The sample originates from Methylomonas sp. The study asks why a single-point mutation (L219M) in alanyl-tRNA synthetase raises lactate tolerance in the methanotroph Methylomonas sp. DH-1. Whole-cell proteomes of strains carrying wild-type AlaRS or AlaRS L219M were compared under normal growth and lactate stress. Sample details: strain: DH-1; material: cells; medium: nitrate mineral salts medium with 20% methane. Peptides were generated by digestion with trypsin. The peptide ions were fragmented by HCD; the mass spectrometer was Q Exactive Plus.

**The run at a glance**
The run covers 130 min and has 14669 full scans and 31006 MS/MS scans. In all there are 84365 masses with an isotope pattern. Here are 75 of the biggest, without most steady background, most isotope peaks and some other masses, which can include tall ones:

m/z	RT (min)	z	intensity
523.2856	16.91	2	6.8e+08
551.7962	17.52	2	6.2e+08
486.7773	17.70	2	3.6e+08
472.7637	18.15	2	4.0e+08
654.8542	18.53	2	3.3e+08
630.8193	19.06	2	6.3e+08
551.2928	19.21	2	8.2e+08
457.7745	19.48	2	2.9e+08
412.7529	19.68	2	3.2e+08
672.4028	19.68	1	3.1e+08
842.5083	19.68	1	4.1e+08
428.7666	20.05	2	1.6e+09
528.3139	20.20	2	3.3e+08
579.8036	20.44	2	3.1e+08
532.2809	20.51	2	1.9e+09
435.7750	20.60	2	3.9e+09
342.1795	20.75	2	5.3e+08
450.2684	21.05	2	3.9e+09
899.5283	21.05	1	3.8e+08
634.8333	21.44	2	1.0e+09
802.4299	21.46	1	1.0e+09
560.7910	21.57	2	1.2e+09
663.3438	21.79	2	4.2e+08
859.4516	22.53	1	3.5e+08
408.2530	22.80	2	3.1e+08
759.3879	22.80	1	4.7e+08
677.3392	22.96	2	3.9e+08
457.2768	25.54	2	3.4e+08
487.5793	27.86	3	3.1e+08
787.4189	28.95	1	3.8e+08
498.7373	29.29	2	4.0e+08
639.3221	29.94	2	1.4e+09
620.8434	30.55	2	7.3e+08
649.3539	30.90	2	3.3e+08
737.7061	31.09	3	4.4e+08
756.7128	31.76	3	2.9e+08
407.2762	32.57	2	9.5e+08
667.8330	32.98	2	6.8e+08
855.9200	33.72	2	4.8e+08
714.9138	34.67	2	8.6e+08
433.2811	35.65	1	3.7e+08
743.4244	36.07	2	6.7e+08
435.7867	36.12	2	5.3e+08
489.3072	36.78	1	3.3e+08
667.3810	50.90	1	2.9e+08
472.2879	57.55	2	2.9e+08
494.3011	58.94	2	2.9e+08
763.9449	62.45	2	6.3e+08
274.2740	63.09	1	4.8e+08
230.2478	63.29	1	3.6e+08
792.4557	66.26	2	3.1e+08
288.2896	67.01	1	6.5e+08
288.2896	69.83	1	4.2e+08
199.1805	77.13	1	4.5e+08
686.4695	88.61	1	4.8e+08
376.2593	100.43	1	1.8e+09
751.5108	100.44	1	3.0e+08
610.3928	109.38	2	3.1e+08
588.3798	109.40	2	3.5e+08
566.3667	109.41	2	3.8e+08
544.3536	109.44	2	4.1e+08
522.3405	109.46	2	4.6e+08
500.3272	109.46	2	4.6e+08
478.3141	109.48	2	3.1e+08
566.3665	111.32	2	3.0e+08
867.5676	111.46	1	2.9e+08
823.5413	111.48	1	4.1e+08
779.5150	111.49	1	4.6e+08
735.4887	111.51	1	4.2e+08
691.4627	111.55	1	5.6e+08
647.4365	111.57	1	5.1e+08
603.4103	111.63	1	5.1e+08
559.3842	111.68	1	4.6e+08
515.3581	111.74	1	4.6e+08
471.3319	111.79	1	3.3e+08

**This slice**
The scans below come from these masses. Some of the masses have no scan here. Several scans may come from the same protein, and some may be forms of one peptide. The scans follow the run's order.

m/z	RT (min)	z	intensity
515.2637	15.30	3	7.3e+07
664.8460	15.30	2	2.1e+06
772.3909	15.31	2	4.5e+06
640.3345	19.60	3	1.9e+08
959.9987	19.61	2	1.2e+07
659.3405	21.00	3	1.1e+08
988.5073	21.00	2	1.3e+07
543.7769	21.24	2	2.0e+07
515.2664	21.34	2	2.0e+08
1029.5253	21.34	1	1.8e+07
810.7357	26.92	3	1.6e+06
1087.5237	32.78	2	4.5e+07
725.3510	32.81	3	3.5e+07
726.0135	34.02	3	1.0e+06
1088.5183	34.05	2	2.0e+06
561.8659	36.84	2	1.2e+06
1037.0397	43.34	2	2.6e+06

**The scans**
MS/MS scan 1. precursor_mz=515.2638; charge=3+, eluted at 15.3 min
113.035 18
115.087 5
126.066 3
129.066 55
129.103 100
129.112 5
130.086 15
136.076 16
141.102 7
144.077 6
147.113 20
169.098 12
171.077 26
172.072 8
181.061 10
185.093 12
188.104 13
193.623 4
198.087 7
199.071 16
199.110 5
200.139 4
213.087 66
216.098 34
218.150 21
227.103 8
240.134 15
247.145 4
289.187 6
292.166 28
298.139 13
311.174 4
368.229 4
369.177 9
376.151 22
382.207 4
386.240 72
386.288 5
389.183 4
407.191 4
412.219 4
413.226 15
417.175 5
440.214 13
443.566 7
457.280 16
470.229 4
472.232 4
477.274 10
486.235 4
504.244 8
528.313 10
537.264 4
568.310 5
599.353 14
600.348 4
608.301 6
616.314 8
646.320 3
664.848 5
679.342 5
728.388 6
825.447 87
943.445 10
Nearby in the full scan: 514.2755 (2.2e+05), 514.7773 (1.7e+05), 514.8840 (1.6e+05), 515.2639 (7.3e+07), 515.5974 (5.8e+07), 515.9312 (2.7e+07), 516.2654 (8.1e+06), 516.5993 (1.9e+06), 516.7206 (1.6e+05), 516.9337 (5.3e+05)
Matched peaks: 129.10 y1-H2O; 130.09 y1-NH3; 136.08 imm(Y); 141.10 int. AP-CO; 147.11 y1; 169.10 int. AP; 185.09 int. PD-CO; 188.10 a2; 193.62 y4²⁺; 198.09 b2-H2O; 199.07 b2-NH3; 200.14 y2-H2O; 213.09 int. PD; 216.10 b2; 218.15 y2; 227.10 int. PE; 240.13 int. AAP; 289.19 y3; 292.17 int. YK; 298.14 int. PEA; 311.17 int. AAAP; 368.23 y4-H2O; 369.18 int. PEAA; 376.15 int. PDY; 386.24 y4; 407.19 int. DYK; 413.23 y9²⁺; 440.21 int. PEAAA; 443.57 y13³⁺; 457.28 y5; 477.27 y10²⁺; 504.24 int. PDYK; 528.31 y6; 537.26 int. PEAAAP; 599.35 y7; 616.31 y12²⁺; 664.85 y13²⁺; 728.39 y8; 825.45 y9
Top candidate: TNPDYKPEAAAPAAK
Confidence: high, 99%
Close rivals: none close
Protein: Uncharacterized protein (A1356_07775, A0AA91DEA5, Methylomonas koyamae)

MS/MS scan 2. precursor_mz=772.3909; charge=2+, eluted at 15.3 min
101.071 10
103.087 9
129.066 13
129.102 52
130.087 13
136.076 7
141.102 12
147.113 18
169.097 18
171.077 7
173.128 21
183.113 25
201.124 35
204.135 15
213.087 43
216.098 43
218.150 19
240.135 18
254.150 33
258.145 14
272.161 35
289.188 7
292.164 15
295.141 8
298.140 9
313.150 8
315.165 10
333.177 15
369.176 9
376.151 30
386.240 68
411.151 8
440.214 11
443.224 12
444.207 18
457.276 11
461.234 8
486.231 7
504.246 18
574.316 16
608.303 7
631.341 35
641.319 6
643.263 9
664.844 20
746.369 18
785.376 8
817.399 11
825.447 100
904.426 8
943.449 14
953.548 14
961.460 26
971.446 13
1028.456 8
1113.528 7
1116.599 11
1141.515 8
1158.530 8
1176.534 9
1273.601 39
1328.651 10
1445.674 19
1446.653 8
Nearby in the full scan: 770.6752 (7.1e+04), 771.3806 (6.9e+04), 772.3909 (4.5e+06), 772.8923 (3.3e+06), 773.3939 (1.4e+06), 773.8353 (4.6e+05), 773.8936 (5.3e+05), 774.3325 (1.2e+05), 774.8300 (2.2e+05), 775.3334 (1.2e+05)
The same neutral mass as scan 1, at another charge and at about the same time. Shared peaks include that scan's b2, y1, y2, y3, y4, y5, y9 and y13²⁺.
Matched peaks: 129.10 y1-H2O; 130.09 y1-NH3; 136.08 imm(Y); 147.11 y1; 201.12 y2-NH3; 216.10 b2; 218.15 y2; 240.14 int. AAP; 272.16 y3-NH3; 289.19 y3; 295.14 b3-H2O; 298.14 int. PEA; 313.15 b3; 369.18 int. PEAA; 376.15 int. PDY; 386.24 y4; 411.15 b4-NH3; 440.21 int. PEAAA; 457.28 y5; 504.25 int. PDYK; 664.84 y13²⁺; 825.45 y9; 953.55 y10; 1116.60 y11; 1141.52 b11-NH3; 1158.53 b11
Top candidate: TNPDYKPEAAAPAAK
Confidence: high, 99%
Close rivals: none close
Protein: Uncharacterized protein (A1356_07775, A0AA91DEA5, Methylomonas koyamae)

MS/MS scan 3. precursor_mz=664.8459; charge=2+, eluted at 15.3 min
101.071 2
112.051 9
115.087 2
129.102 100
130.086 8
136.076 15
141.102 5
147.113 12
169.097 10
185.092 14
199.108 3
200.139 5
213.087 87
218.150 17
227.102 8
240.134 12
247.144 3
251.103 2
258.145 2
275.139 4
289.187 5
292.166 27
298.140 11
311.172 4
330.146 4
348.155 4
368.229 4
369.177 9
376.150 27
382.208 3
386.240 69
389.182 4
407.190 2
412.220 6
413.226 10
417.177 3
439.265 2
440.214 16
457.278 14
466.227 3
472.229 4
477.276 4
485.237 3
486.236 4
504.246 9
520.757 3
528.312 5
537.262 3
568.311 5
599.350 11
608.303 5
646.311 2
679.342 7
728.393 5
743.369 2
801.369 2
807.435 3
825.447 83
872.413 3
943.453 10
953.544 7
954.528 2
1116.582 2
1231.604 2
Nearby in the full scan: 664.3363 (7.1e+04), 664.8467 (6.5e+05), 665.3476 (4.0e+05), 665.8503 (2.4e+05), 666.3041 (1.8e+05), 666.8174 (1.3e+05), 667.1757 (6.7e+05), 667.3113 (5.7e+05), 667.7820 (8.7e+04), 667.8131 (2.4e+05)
Relative to scan 2, this peptide measures about 215.09 Da lighter. The peaks in common include that scan's y1, y2, y3, y4, y5, y9 and y10. Shifted by that mass: scan 2's b11 to 943.45 (b9 here).
Matched peaks: 129.10 y1-H2O; 130.09 y1-NH3; 136.08 imm(Y); 141.10 int. AP-CO; 147.11 y1; 169.10 int. AP; 185.09 a2; 199.11 int. PE-CO; 200.14 y2-H2O; 213.09 b2; 218.15 y2; 227.10 int. PE; 240.13 int. AAP; 289.19 y3; 292.17 int. YK; 298.14 int. PEA; 311.17 int. AAAP; 348.16 a3; 368.23 y4-H2O; 369.18 int. PEAA; 376.15 b3; 386.24 y4; 407.19 int. DYK; 413.23 y9²⁺; 440.21 int. PEAAA; 457.28 y5; 472.23 b9²⁺; 477.28 y10²⁺; 486.24 b4-H2O; 504.25 b4; 520.76 b10²⁺; 528.31 y6; 599.35 y7; 728.39 y8; 807.44 y9-H2O; 825.45 y9; 872.41 b8; 943.45 b9; 953.54 y10
Top candidate: PDYKPEAAAPAAK
Confidence: high, 99%
Close rivals: none close
Protein: Uncharacterized protein (A1356_07775, A0AA91DEA5, Methylomonas koyamae)

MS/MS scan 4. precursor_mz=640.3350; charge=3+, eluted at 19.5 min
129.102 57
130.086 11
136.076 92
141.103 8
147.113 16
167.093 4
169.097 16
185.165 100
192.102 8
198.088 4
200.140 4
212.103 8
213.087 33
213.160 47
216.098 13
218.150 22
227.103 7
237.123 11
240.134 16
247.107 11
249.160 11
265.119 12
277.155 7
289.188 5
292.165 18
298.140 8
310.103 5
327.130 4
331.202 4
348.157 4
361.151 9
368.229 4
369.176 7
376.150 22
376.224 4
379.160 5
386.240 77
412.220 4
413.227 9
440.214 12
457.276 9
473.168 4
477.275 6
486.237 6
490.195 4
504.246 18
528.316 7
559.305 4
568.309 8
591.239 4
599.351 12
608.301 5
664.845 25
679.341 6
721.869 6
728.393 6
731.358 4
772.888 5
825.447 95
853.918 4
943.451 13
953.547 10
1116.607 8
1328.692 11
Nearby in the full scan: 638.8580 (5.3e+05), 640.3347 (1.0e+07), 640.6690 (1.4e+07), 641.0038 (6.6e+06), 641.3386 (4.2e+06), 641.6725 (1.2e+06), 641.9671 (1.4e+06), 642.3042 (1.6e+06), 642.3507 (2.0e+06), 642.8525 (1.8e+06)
Relative to scan 1, this peptide measures about 375.21 Da heavier. Recurring here: scan 1's y4, y5, y6, y7, y8, y9, y9²⁺ and y13²⁺.
Matched peaks: 129.10 y1-H2O; 130.09 y1-NH3; 136.08 imm(Y); 141.10 int. AP-CO; 147.11 y1; 169.10 int. AP; 185.17 a2; 198.09 int. TN-H2O; 200.14 y2-H2O; 212.10 int. NP; 213.09 int. PD; 213.16 b2; 216.10 int. TN; 218.15 y2; 227.10 int. PE; 237.12 int. YT-CO; 240.13 int. AAP; 247.11 int. YT-H2O; 249.16 int. LY-CO; 265.12 int. YT; 277.16 int. LY; 289.19 y3; 292.17 int. YK; 298.14 int. PEA; 327.13 int. NPD; 361.15 int. YTN-H2O; 368.23 y4-H2O; 369.18 int. PEAA; 376.15 int. PDY; 376.22 b3; 379.16 int. YTN; 386.24 y4; 413.23 y9²⁺; 440.21 int. PEAAA; 457.28 y5; 477.28 b4; 490.20 int. NPDY; 504.25 int. PDYK; 528.32 y6; 599.35 y7; 664.85 y13²⁺; 721.87 y14²⁺; 728.39 y8; 825.45 y9; 853.92 y16²⁺; 953.55 y10; 1116.61 y11; 1328.69 y13
Top candidate: VLYTNPDYKPEAAAPAAK
Confidence: high, 99%
Close rivals: none close
Protein: Uncharacterized protein (A1356_07775, A0AA91DEA5, Methylomonas koyamae)

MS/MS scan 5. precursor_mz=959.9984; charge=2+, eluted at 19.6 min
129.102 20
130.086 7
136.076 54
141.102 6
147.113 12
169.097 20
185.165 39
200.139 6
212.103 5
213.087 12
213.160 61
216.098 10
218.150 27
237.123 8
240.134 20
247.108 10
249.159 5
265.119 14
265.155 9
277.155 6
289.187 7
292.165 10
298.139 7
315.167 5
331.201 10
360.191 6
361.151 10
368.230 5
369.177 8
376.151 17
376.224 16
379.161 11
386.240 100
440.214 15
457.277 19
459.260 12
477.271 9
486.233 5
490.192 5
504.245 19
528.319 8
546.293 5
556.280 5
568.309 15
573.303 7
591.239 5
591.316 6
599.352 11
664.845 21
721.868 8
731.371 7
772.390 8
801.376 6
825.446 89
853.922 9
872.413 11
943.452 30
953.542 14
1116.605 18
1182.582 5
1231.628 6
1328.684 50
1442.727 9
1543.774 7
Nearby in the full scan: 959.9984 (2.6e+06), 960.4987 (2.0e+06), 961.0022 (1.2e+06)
The same neutral mass as scan 4, at another charge and at about the same time. Recurring here: that scan's y7, y9, y10, y11, y13, y13²⁺, y14²⁺ and y16²⁺.
Matched peaks: 129.10 y1-H2O; 130.09 y1-NH3; 136.08 imm(Y); 141.10 int. AP-CO; 147.11 y1; 169.10 int. AP; 185.17 a2; 200.14 y2-H2O; 212.10 int. NP; 213.09 int. PD; 213.16 b2; 216.10 int. TN; 218.15 y2; 237.12 int. YT-CO; 240.13 int. AAP; 247.11 int. YT-H2O; 249.16 int. LY-CO; 265.12 int. YT; 277.16 int. LY; 289.19 y3; 292.17 int. YK; 298.14 int. PEA; 361.15 int. YTN-H2O; 368.23 y4-H2O; 369.18 int. PEAA; 376.15 int. PDY; 376.22 b3; 379.16 int. YTN; 386.24 y4; 440.21 int. PEAAA; 457.28 y5; 459.26 b4-H2O; 477.27 b4; 490.19 int. NPDY; 504.25 int. PDYK; 528.32 y6; 573.30 b5-H2O; 591.32 b5; 599.35 y7; 664.85 y13²⁺; 721.87 y14²⁺; 772.39 y15²⁺; 825.45 y9; 853.92 y16²⁺; 953.54 y10; 1116.61 y11; 1231.63 y12; 1328.68 y13; 1442.73 y14; 1543.77 y15
Top candidate: VLYTNPDYKPEAAAPAAK
Confidence: high, 99%
Close rivals: none close
Protein: Uncharacterized protein (A1356_07775, A0AA91DEA5, Methylomonas koyamae)

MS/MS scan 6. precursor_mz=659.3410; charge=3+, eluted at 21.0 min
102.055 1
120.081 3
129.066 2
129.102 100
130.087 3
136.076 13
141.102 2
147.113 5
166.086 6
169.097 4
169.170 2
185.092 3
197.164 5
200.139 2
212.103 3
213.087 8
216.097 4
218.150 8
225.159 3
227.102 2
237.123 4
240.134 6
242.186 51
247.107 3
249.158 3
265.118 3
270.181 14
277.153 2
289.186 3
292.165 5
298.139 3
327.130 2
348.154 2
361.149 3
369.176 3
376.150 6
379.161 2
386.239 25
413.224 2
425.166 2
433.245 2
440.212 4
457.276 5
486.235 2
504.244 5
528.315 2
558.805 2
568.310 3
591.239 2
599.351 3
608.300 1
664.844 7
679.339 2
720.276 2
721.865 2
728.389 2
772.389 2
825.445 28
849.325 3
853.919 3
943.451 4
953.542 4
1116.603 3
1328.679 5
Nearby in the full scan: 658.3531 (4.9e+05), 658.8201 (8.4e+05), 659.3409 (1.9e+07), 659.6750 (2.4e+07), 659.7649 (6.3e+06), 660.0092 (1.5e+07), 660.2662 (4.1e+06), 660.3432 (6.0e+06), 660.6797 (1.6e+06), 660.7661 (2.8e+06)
Relative to scan 4, this peptide measures about 57.02 Da heavier. The peaks in common include that scan's y9, y9²⁺, y10, y11, y13, y13²⁺, y14²⁺ and y16²⁺. Shifted by that mass: scan 4's b2 to 270.18, b3 to 433.25.
Matched peaks: 102.06 imm(E); 129.10 a1; 130.09 y1-NH3; 136.08 imm(Y); 141.10 int. AP-CO; 147.11 y1; 169.10 int. AP; 185.09 int. PD-CO; 200.14 y2-H2O; 212.10 int. NP; 213.09 int. PD; 216.10 int. TN; 218.15 y2; 227.10 int. PE; 237.12 int. YT-CO; 240.13 int. AAP; 242.19 a2; 247.11 int. YT-H2O; 249.16 int. LY-CO; 265.12 int. YT; 270.18 b2; 277.15 int. LY; 289.19 y3; 292.17 int. YK; 298.14 int. PEA; 327.13 int. NPD; 361.15 int. YTN-H2O; 369.18 int. PEAA; 376.15 int. PDY; 379.16 int. YTN; 386.24 y4; 413.22 y9²⁺; 433.25 b3; 440.21 int. PEAAA; 457.28 y5; 504.24 int. PDYK; 528.32 y6; 558.81 y11²⁺; 599.35 y7; 664.84 y13²⁺; 721.87 y14²⁺; 728.39 y8; 772.39 y15²⁺; 825.45 y9; 853.92 y16²⁺; 953.54 y10; 1116.60 y11; 1328.68 y13
Top candidate: [Carbamidomethyl]-VLYTNPDYKPEAAAPAAK
Confidence: medium, 70%
Close rivals: none close
Protein: Uncharacterized protein (A1356_07775, A0AA91DEA5, Methylomonas koyamae), if the peptide is right

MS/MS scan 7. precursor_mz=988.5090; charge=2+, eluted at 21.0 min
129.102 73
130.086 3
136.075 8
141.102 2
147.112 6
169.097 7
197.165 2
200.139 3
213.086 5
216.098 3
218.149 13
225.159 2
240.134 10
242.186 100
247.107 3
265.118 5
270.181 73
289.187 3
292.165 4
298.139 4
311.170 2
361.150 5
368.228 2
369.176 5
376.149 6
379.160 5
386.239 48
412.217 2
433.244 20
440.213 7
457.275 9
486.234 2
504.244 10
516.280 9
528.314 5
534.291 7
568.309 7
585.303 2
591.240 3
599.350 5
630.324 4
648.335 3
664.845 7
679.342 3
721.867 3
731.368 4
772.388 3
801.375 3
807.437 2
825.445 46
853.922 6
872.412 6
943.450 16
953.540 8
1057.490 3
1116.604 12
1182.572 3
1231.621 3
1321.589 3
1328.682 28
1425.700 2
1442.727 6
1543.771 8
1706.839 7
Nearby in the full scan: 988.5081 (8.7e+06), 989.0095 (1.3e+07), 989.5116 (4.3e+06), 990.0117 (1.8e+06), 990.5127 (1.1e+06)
Relative to scan 4, this peptide measures about 57.02 Da heavier. Recurring here: scan 4's y7, y9, y10, y11, y13, y13²⁺, y14²⁺ and y16²⁺. Shifted by that mass: scan 4's b2 to 270.18, b3 to 433.24, b4 to 534.29.
Matched peaks: 129.10 a1; 130.09 y1-NH3; 136.08 imm(Y); 141.10 int. AP-CO; 147.11 y1; 169.10 int. AP; 200.14 y2-H2O; 213.09 int. PD; 216.10 int. TN; 218.15 y2; 240.13 int. AAP; 242.19 a2; 247.11 int. YT-H2O; 265.12 int. YT; 270.18 b2; 289.19 y3; 292.17 int. YK; 298.14 int. PEA; 311.17 int. AAAP; 361.15 int. YTN-H2O; 368.23 y4-H2O; 369.18 int. PEAA; 376.15 int. PDY; 379.16 int. YTN; 386.24 y4; 433.24 b3; 440.21 int. PEAAA; 457.28 y5; 504.24 int. PDYK; 516.28 b4-H2O; 528.31 y6; 534.29 b4; 599.35 y7; 630.32 b5-H2O; 648.34 b5; 664.85 y13²⁺; 721.87 y14²⁺; 772.39 y15²⁺; 807.44 y9-H2O; 825.45 y9; 853.92 y16²⁺; 953.54 y10; 1116.60 y11; 1231.62 y12; 1328.68 y13; 1425.70 y14-NH3; 1442.73 y14; 1543.77 y15; 1706.84 y16
Top candidate: [Carbamidomethyl]-VLYTNPDYKPEAAAPAAK
Confidence: medium, 75%
Close rivals: none close
Protein: Uncharacterized protein (A1356_07775, A0AA91DEA5, Methylomonas koyamae), if the peptide is right

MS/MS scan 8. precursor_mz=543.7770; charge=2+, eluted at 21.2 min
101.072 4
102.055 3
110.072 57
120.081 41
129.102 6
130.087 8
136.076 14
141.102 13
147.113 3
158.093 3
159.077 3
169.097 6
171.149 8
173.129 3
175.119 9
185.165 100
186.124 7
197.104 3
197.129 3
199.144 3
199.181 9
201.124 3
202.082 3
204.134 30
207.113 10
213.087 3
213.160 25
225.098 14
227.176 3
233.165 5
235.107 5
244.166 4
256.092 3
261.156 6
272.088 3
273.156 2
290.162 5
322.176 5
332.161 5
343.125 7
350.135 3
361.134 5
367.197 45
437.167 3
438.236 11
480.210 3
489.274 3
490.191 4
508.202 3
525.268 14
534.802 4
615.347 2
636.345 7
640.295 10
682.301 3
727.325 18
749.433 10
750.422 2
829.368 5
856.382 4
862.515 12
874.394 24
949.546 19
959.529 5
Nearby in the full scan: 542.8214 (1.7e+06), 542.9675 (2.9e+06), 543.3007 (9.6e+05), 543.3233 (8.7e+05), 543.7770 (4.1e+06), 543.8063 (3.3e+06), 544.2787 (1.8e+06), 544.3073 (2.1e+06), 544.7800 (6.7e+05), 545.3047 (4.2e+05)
Matched peaks: -
Top candidate: no reliable match

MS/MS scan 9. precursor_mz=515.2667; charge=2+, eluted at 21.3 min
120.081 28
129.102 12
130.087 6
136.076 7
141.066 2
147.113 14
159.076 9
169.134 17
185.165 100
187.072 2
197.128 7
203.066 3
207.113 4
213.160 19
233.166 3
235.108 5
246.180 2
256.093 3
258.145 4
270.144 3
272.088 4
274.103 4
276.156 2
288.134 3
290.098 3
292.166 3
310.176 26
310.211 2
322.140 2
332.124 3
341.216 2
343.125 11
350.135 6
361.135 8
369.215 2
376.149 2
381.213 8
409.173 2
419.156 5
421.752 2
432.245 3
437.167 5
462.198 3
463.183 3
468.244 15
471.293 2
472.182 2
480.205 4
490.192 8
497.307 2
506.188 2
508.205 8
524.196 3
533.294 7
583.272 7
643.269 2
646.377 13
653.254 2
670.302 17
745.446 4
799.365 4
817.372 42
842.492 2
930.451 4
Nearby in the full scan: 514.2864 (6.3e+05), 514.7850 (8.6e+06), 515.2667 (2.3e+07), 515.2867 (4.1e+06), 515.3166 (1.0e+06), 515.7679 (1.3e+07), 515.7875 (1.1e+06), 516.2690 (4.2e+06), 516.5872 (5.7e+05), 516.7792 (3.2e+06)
Matched peaks: 120.08 imm(F); 129.10 y1-H2O; 130.09 y1-NH3; 136.08 imm(Y); 141.07 int. SA-H2O; 147.11 y1; 159.08 int. SA; 185.17 a2; 203.07 int. SD; 207.11 int. FS-CO; 213.16 b2; 235.11 int. FS; 256.09 int. DSA-H2O; 272.09 int. SDS-H2O; 274.10 int. DSA; 290.10 int. SDS; 292.17 y2-H2O; 310.18 y2; 322.14 int. SAY; 332.12 int. FSD-H2O; 350.14 int. FSD; 361.14 int. SDSA; 381.21 y3; 437.17 int. FSDS; 468.24 y4; 583.27 y5; 670.30 y6; 799.37 y7-H2O; 817.37 y7; 930.45 y8
Top candidate: VIFSDSAYK
Confidence: high, 99%
Close rivals: none close
Protein: Uncharacterized protein (A1356_07775, A0AA91DEA5, Methylomonas koyamae)

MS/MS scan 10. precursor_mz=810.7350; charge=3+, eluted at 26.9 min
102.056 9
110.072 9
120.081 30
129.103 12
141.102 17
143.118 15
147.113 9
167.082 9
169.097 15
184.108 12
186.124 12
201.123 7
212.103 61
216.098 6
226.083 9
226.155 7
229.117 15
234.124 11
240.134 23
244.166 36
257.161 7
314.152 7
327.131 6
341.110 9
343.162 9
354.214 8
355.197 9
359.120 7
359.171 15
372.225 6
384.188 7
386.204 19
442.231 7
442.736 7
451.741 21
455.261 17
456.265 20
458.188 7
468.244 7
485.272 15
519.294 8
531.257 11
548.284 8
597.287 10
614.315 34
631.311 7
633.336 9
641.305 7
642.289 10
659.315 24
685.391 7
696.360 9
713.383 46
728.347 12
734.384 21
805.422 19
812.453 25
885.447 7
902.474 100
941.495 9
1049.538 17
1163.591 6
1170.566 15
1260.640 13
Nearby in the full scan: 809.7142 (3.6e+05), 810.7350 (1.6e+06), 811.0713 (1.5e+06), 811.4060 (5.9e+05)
Matched peaks: 102.06 imm(E); 120.08 imm(F); 129.10 y1-H2O; 141.10 int. PA-CO; 147.11 y1; 169.10 int. PA; 184.11 int. PN-CO; 201.12 int. EV-CO; 212.10 int. PN; 216.10 int. TN; 226.16 y2-H2O; 229.12 int. EV; 240.13 b2-NH3; 244.17 y2; 257.16 b2; 327.13 int. NDP; 341.11 int. END-H2O; 343.16 int. VEN; 354.21 y3-H2O; 355.20 y3-NH3; 359.12 int. END; 359.17 int. PNF; 372.23 y3; 384.19 int. PATN; 386.20 b3; 442.23 int. VVEN; 442.74 y8-H2O²⁺; 451.74 y8²⁺; 458.19 int. VEND; 468.24 b4-NH3; 485.27 b4; 519.29 y4; 531.26 int. PATNF; 597.29 b5-NH3; 614.32 b5; 633.34 y5; 659.32 int. PATNFQ; 685.39 a6; 696.36 b6-NH3; 713.38 b6; 734.38 y6; 805.42 y7; 812.45 b7; 885.45 y8-NH3; 902.47 y8; 941.50 b8; 1049.54 y9; 1163.59 y10; 1170.57 b10; 1260.64 y11
Top candidate: [Carbamidomethyl]-AKEVEVVENDPNFPATNFQPK
Confidence: medium, 75%
Close rivals: none close
Protein: Uncharacterized protein (A1356_07775, A0AA91DEA5, Methylomonas koyamae), if the peptide is right

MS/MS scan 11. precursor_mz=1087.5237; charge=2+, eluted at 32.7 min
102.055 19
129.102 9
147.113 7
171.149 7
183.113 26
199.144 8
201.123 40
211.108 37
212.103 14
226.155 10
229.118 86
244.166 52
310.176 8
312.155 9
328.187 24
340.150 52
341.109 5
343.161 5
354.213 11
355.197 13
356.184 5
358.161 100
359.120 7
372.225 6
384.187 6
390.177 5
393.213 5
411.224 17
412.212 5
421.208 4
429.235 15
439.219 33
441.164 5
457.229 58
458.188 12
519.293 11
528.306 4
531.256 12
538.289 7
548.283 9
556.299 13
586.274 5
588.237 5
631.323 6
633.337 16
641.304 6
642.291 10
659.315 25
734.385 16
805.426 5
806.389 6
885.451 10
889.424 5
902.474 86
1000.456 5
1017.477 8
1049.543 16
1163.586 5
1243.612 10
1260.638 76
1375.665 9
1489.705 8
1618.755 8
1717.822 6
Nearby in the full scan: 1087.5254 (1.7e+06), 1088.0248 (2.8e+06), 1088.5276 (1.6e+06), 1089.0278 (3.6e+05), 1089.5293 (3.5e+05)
Matched peaks: 102.06 a1; 129.10 y1-H2O; 147.11 y1; 171.15 int. VV-CO; 199.14 int. VV; 201.12 a2; 211.11 b2-H2O; 212.10 int. PN; 226.16 y2-H2O; 229.12 b2; 244.17 y2; 310.18 int. VEV-H2O; 328.19 int. VEV; 340.15 b3-H2O; 341.11 int. END-H2O; 343.16 int. VEN; 354.21 y3-H2O; 355.20 y3-NH3; 358.16 b3; 359.12 int. END; 372.23 y3; 384.19 int. PATN; 390.18 int. NFQ; 429.24 a4; 439.22 b4-H2O; 457.23 b4; 458.19 int. VEND; 519.29 y4; 528.31 a5; 531.26 int. PATNF; 538.29 b5-H2O; 556.30 b5; 633.34 y5; 659.32 int. PATNFQ; 734.39 y6; 805.43 y7; 885.45 y8-NH3; 902.47 y8; 1049.54 y9; 1163.59 y10; 1243.61 y11-NH3; 1260.64 y11; 1375.67 y12; 1489.71 y13; 1618.76 y14; 1717.82 y15
Top candidate: EVEVVENDPNFPATNFQPK
Confidence: high, 99%
Close rivals: none close
Protein: Uncharacterized protein (A1356_07775, A0AA91DEA5, Methylomonas koyamae)

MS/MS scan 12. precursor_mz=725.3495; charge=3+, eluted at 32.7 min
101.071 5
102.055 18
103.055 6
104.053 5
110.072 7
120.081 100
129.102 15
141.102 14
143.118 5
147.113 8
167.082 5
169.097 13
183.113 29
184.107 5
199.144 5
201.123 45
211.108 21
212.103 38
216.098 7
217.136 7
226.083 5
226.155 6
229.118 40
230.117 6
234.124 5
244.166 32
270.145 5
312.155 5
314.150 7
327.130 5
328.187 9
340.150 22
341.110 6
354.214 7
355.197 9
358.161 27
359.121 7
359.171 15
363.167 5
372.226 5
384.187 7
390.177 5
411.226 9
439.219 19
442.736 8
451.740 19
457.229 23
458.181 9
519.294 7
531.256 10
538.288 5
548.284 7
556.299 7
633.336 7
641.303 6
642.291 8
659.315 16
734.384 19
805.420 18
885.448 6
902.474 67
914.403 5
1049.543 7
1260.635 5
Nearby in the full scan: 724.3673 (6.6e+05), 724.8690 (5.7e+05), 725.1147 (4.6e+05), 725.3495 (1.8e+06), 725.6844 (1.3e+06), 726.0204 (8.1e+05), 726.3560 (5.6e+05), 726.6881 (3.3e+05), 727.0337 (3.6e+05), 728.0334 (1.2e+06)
The same neutral mass as scan 11, in a different charge state and at about the same time. Recurring here: scan 11's y3, y4, y5, y6, y7, y8, y9 and y11.
Matched peaks: 101.07 imm(Q); 102.06 a1; 120.08 imm(F); 129.10 y1-H2O; 141.10 int. PA-CO; 147.11 y1; 169.10 int. PA; 184.11 int. PN-CO; 199.14 int. VV; 201.12 a2; 211.11 b2-H2O; 212.10 int. PN; 216.10 int. TN; 226.16 y2-H2O; 229.12 b2; 244.17 y2; 270.15 int. PAT; 327.13 int. NDP; 328.19 int. VEV; 340.15 b3-H2O; 341.11 int. END-H2O; 354.21 y3-H2O; 355.20 y3-NH3; 358.16 b3; 359.12 int. END; 359.17 int. PNF; 363.17 int. TNF; 372.23 y3; 384.19 int. PATN; 390.18 int. NFQ; 439.22 b4-H2O; 442.74 y8-H2O²⁺; 451.74 y8²⁺; 457.23 b4; 519.29 y4; 531.26 int. PATNF; 538.29 b5-H2O; 556.30 b5; 633.34 y5; 659.32 int. PATNFQ; 734.38 y6; 805.42 y7; 885.45 y8-NH3; 902.47 y8; 914.40 b8; 1049.54 y9; 1260.64 y11
Top candidate: EVEVVENDPNFPATNFQPK
Confidence: high, 99%
Close rivals: none close
Protein: Uncharacterized protein (A1356_07775, A0AA91DEA5, Methylomonas koyamae)

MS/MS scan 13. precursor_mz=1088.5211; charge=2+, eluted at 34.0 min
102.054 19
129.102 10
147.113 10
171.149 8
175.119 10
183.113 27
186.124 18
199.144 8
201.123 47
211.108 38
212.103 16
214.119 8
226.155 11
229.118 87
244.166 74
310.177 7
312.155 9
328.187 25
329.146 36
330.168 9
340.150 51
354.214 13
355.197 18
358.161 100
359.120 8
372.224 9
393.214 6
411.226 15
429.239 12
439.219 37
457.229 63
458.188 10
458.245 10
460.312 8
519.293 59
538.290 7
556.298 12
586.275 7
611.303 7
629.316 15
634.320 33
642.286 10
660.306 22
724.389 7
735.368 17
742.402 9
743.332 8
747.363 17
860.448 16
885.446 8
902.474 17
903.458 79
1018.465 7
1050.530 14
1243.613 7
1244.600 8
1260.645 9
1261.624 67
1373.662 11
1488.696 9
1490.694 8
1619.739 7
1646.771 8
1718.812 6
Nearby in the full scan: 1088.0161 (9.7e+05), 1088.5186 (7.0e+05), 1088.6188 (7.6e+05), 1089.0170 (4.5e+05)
Matched peaks: 102.05 a1; 129.10 y1-H2O; 147.11 y1; 171.15 int. VV-CO; 199.14 int. VV; 201.12 a2; 211.11 b2-H2O; 212.10 int. PN; 226.16 y2-H2O; 229.12 b2; 244.17 y2; 310.18 int. VEV-H2O; 328.19 int. VEV; 330.17 a3; 340.15 b3-H2O; 354.21 y3-H2O; 355.20 y3-NH3; 358.16 b3; 359.12 int. END; 372.22 y3; 439.22 b4-H2O; 457.23 b4; 458.19 int. VEND; 519.29 y4; 538.29 b5-H2O; 556.30 b5; 634.32 y5; 735.37 y6; 885.45 y8-H2O; 903.46 y8; 1050.53 y9; 1243.61 y11-H2O; 1244.60 y11-NH3; 1261.62 y11; 1490.69 y13; 1619.74 y14; 1718.81 y15
Top candidate: EVEVVENDPNFPATN[Deamidated]FQPK isolated at M+1
Confidence: fairly high, 90%
Close rivals: none close
Protein: Uncharacterized protein (A1356_07775, A0AA91DEA5, Methylomonas koyamae)

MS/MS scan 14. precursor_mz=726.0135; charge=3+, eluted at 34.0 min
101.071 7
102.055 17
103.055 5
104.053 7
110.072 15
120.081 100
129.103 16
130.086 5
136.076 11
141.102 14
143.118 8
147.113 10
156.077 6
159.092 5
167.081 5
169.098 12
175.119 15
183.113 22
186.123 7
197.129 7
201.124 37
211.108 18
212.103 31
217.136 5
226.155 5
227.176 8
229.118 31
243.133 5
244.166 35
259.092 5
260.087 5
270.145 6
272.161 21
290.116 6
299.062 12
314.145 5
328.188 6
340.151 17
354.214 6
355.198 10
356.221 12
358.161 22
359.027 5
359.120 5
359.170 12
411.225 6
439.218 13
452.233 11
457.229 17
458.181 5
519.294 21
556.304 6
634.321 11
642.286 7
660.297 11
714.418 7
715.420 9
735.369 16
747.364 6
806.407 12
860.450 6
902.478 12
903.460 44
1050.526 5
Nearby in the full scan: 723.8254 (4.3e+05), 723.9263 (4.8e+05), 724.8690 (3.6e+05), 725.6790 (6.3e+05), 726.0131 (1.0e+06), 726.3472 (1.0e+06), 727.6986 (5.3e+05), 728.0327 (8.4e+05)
Matched peaks: 101.07 imm(Q); 102.06 a1; 120.08 imm(F); 129.10 y1-H2O; 130.09 y1-NH3; 141.10 int. PA-CO; 147.11 y1; 169.10 int. PA; 201.12 a2; 211.11 b2-H2O; 212.10 int. PN; 226.16 y2-H2O; 229.12 b2; 244.17 y2; 270.15 int. PAT; 328.19 int. VEV; 340.15 b3-H2O; 354.21 y3-H2O; 355.20 y3-NH3; 358.16 b3; 359.12 int. END; 359.17 int. PNF; 439.22 b4-H2O; 452.23 y8²⁺; 457.23 b4; 519.29 y4; 556.30 b5; 634.32 y5; 660.30 int. PATN[Deamidated]FQ; 735.37 y6; 806.41 y7; 903.46 y8; 1050.53 y9
Top candidate: EVEVVENDPNFPATN[Deamidated]FQPK isolated at M+1
Confidence: fairly high, 90%
Close rivals: none close
Protein: Uncharacterized protein (A1356_07775, A0AA91DEA5, Methylomonas koyamae)

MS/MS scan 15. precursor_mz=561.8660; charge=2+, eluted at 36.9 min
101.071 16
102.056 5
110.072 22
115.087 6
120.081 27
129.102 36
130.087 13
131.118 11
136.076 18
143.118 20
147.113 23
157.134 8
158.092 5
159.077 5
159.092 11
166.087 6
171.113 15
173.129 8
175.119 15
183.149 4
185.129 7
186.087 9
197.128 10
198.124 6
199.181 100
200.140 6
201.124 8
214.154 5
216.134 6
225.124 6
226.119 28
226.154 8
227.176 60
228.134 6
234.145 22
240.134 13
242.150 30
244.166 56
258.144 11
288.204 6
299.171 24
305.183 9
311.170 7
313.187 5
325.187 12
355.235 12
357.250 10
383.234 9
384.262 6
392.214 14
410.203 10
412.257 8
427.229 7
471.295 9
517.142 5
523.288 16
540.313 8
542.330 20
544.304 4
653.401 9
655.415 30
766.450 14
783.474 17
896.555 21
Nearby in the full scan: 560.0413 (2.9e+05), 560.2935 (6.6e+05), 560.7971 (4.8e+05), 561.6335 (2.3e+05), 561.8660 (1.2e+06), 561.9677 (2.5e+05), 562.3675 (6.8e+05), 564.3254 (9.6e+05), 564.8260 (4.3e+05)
Matched peaks: 101.07 imm(Q); 129.10 y1-H2O; 130.09 y1-NH3; 147.11 y1; 199.18 a2; 226.15 y2-H2O; 227.18 b2; 244.17 y2; 299.17 int. LAN; 313.19 int. QLA; 325.19 int. NLP; 355.24 int. LLQ; 357.25 y3; 412.26 int. LANL; 427.23 int. QLAN; 471.30 y4; 542.33 y5; 655.42 y6; 766.45 y7-NH3; 783.47 y7; 896.56 y8
Top candidate: LLLQLANLPK
Confidence: high, 99%
Close rivals: none close
Protein: Biotin synthase (bioB, A0A177NEU0, Methylomonas koyamae)

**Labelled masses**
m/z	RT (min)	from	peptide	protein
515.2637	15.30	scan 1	TNPDYKPEAAAPAAK	Uncharacterized protein (A0AA91DEA5)
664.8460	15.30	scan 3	PDYKPEAAAPAAK	Uncharacterized protein (A0AA91DEA5)
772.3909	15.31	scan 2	TNPDYKPEAAAPAAK	Uncharacterized protein (A0AA91DEA5)
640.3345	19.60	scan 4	VLYTNPDYKPEAAAPAAK	Uncharacterized protein (A0AA91DEA5)
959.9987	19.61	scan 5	VLYTNPDYKPEAAAPAAK	Uncharacterized protein (A0AA91DEA5)
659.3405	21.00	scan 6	[Carbamidomethyl]-VLYTNPDYKPEAAAPAAK (uncertain)	Uncharacterized protein (A0AA91DEA5), if the peptide is right
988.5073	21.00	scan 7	[Carbamidomethyl]-VLYTNPDYKPEAAAPAAK (uncertain)	Uncharacterized protein (A0AA91DEA5), if the peptide is right
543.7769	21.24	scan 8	unassigned	-
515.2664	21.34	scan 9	VIFSDSAYK	Uncharacterized protein (A0AA91DEA5)
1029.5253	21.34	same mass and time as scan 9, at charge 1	VIFSDSAYK	Uncharacterized protein (A0AA91DEA5)
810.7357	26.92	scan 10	[Carbamidomethyl]-AKEVEVVENDPNFPATNFQPK (uncertain)	Uncharacterized protein (A0AA91DEA5), if the peptide is right
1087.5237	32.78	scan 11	EVEVVENDPNFPATNFQPK	Uncharacterized protein (A0AA91DEA5)
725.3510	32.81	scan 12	EVEVVENDPNFPATNFQPK	Uncharacterized protein (A0AA91DEA5)
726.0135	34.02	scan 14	EVEVVENDPNFPATN[Deamidated]FQPK isolated at M+1	Uncharacterized protein (A0AA91DEA5)
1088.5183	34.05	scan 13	EVEVVENDPNFPATN[Deamidated]FQPK isolated at M+1	Uncharacterized protein (A0AA91DEA5)
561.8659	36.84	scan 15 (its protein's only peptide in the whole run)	LLLQLANLPK	bioB (rests on one peptide)
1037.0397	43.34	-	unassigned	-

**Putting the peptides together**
- Scans 1, 2, 3, 4, 5, 9, 11, 12, 13 and 14: 5 peptides of Uncharacterized protein (A1356_07775, A0AA91DEA5, Methylomonas koyamae). These scans cover residues 22-39 and 51-78 of its 221 residues. Scans 6, 7 and 10 may belong here too.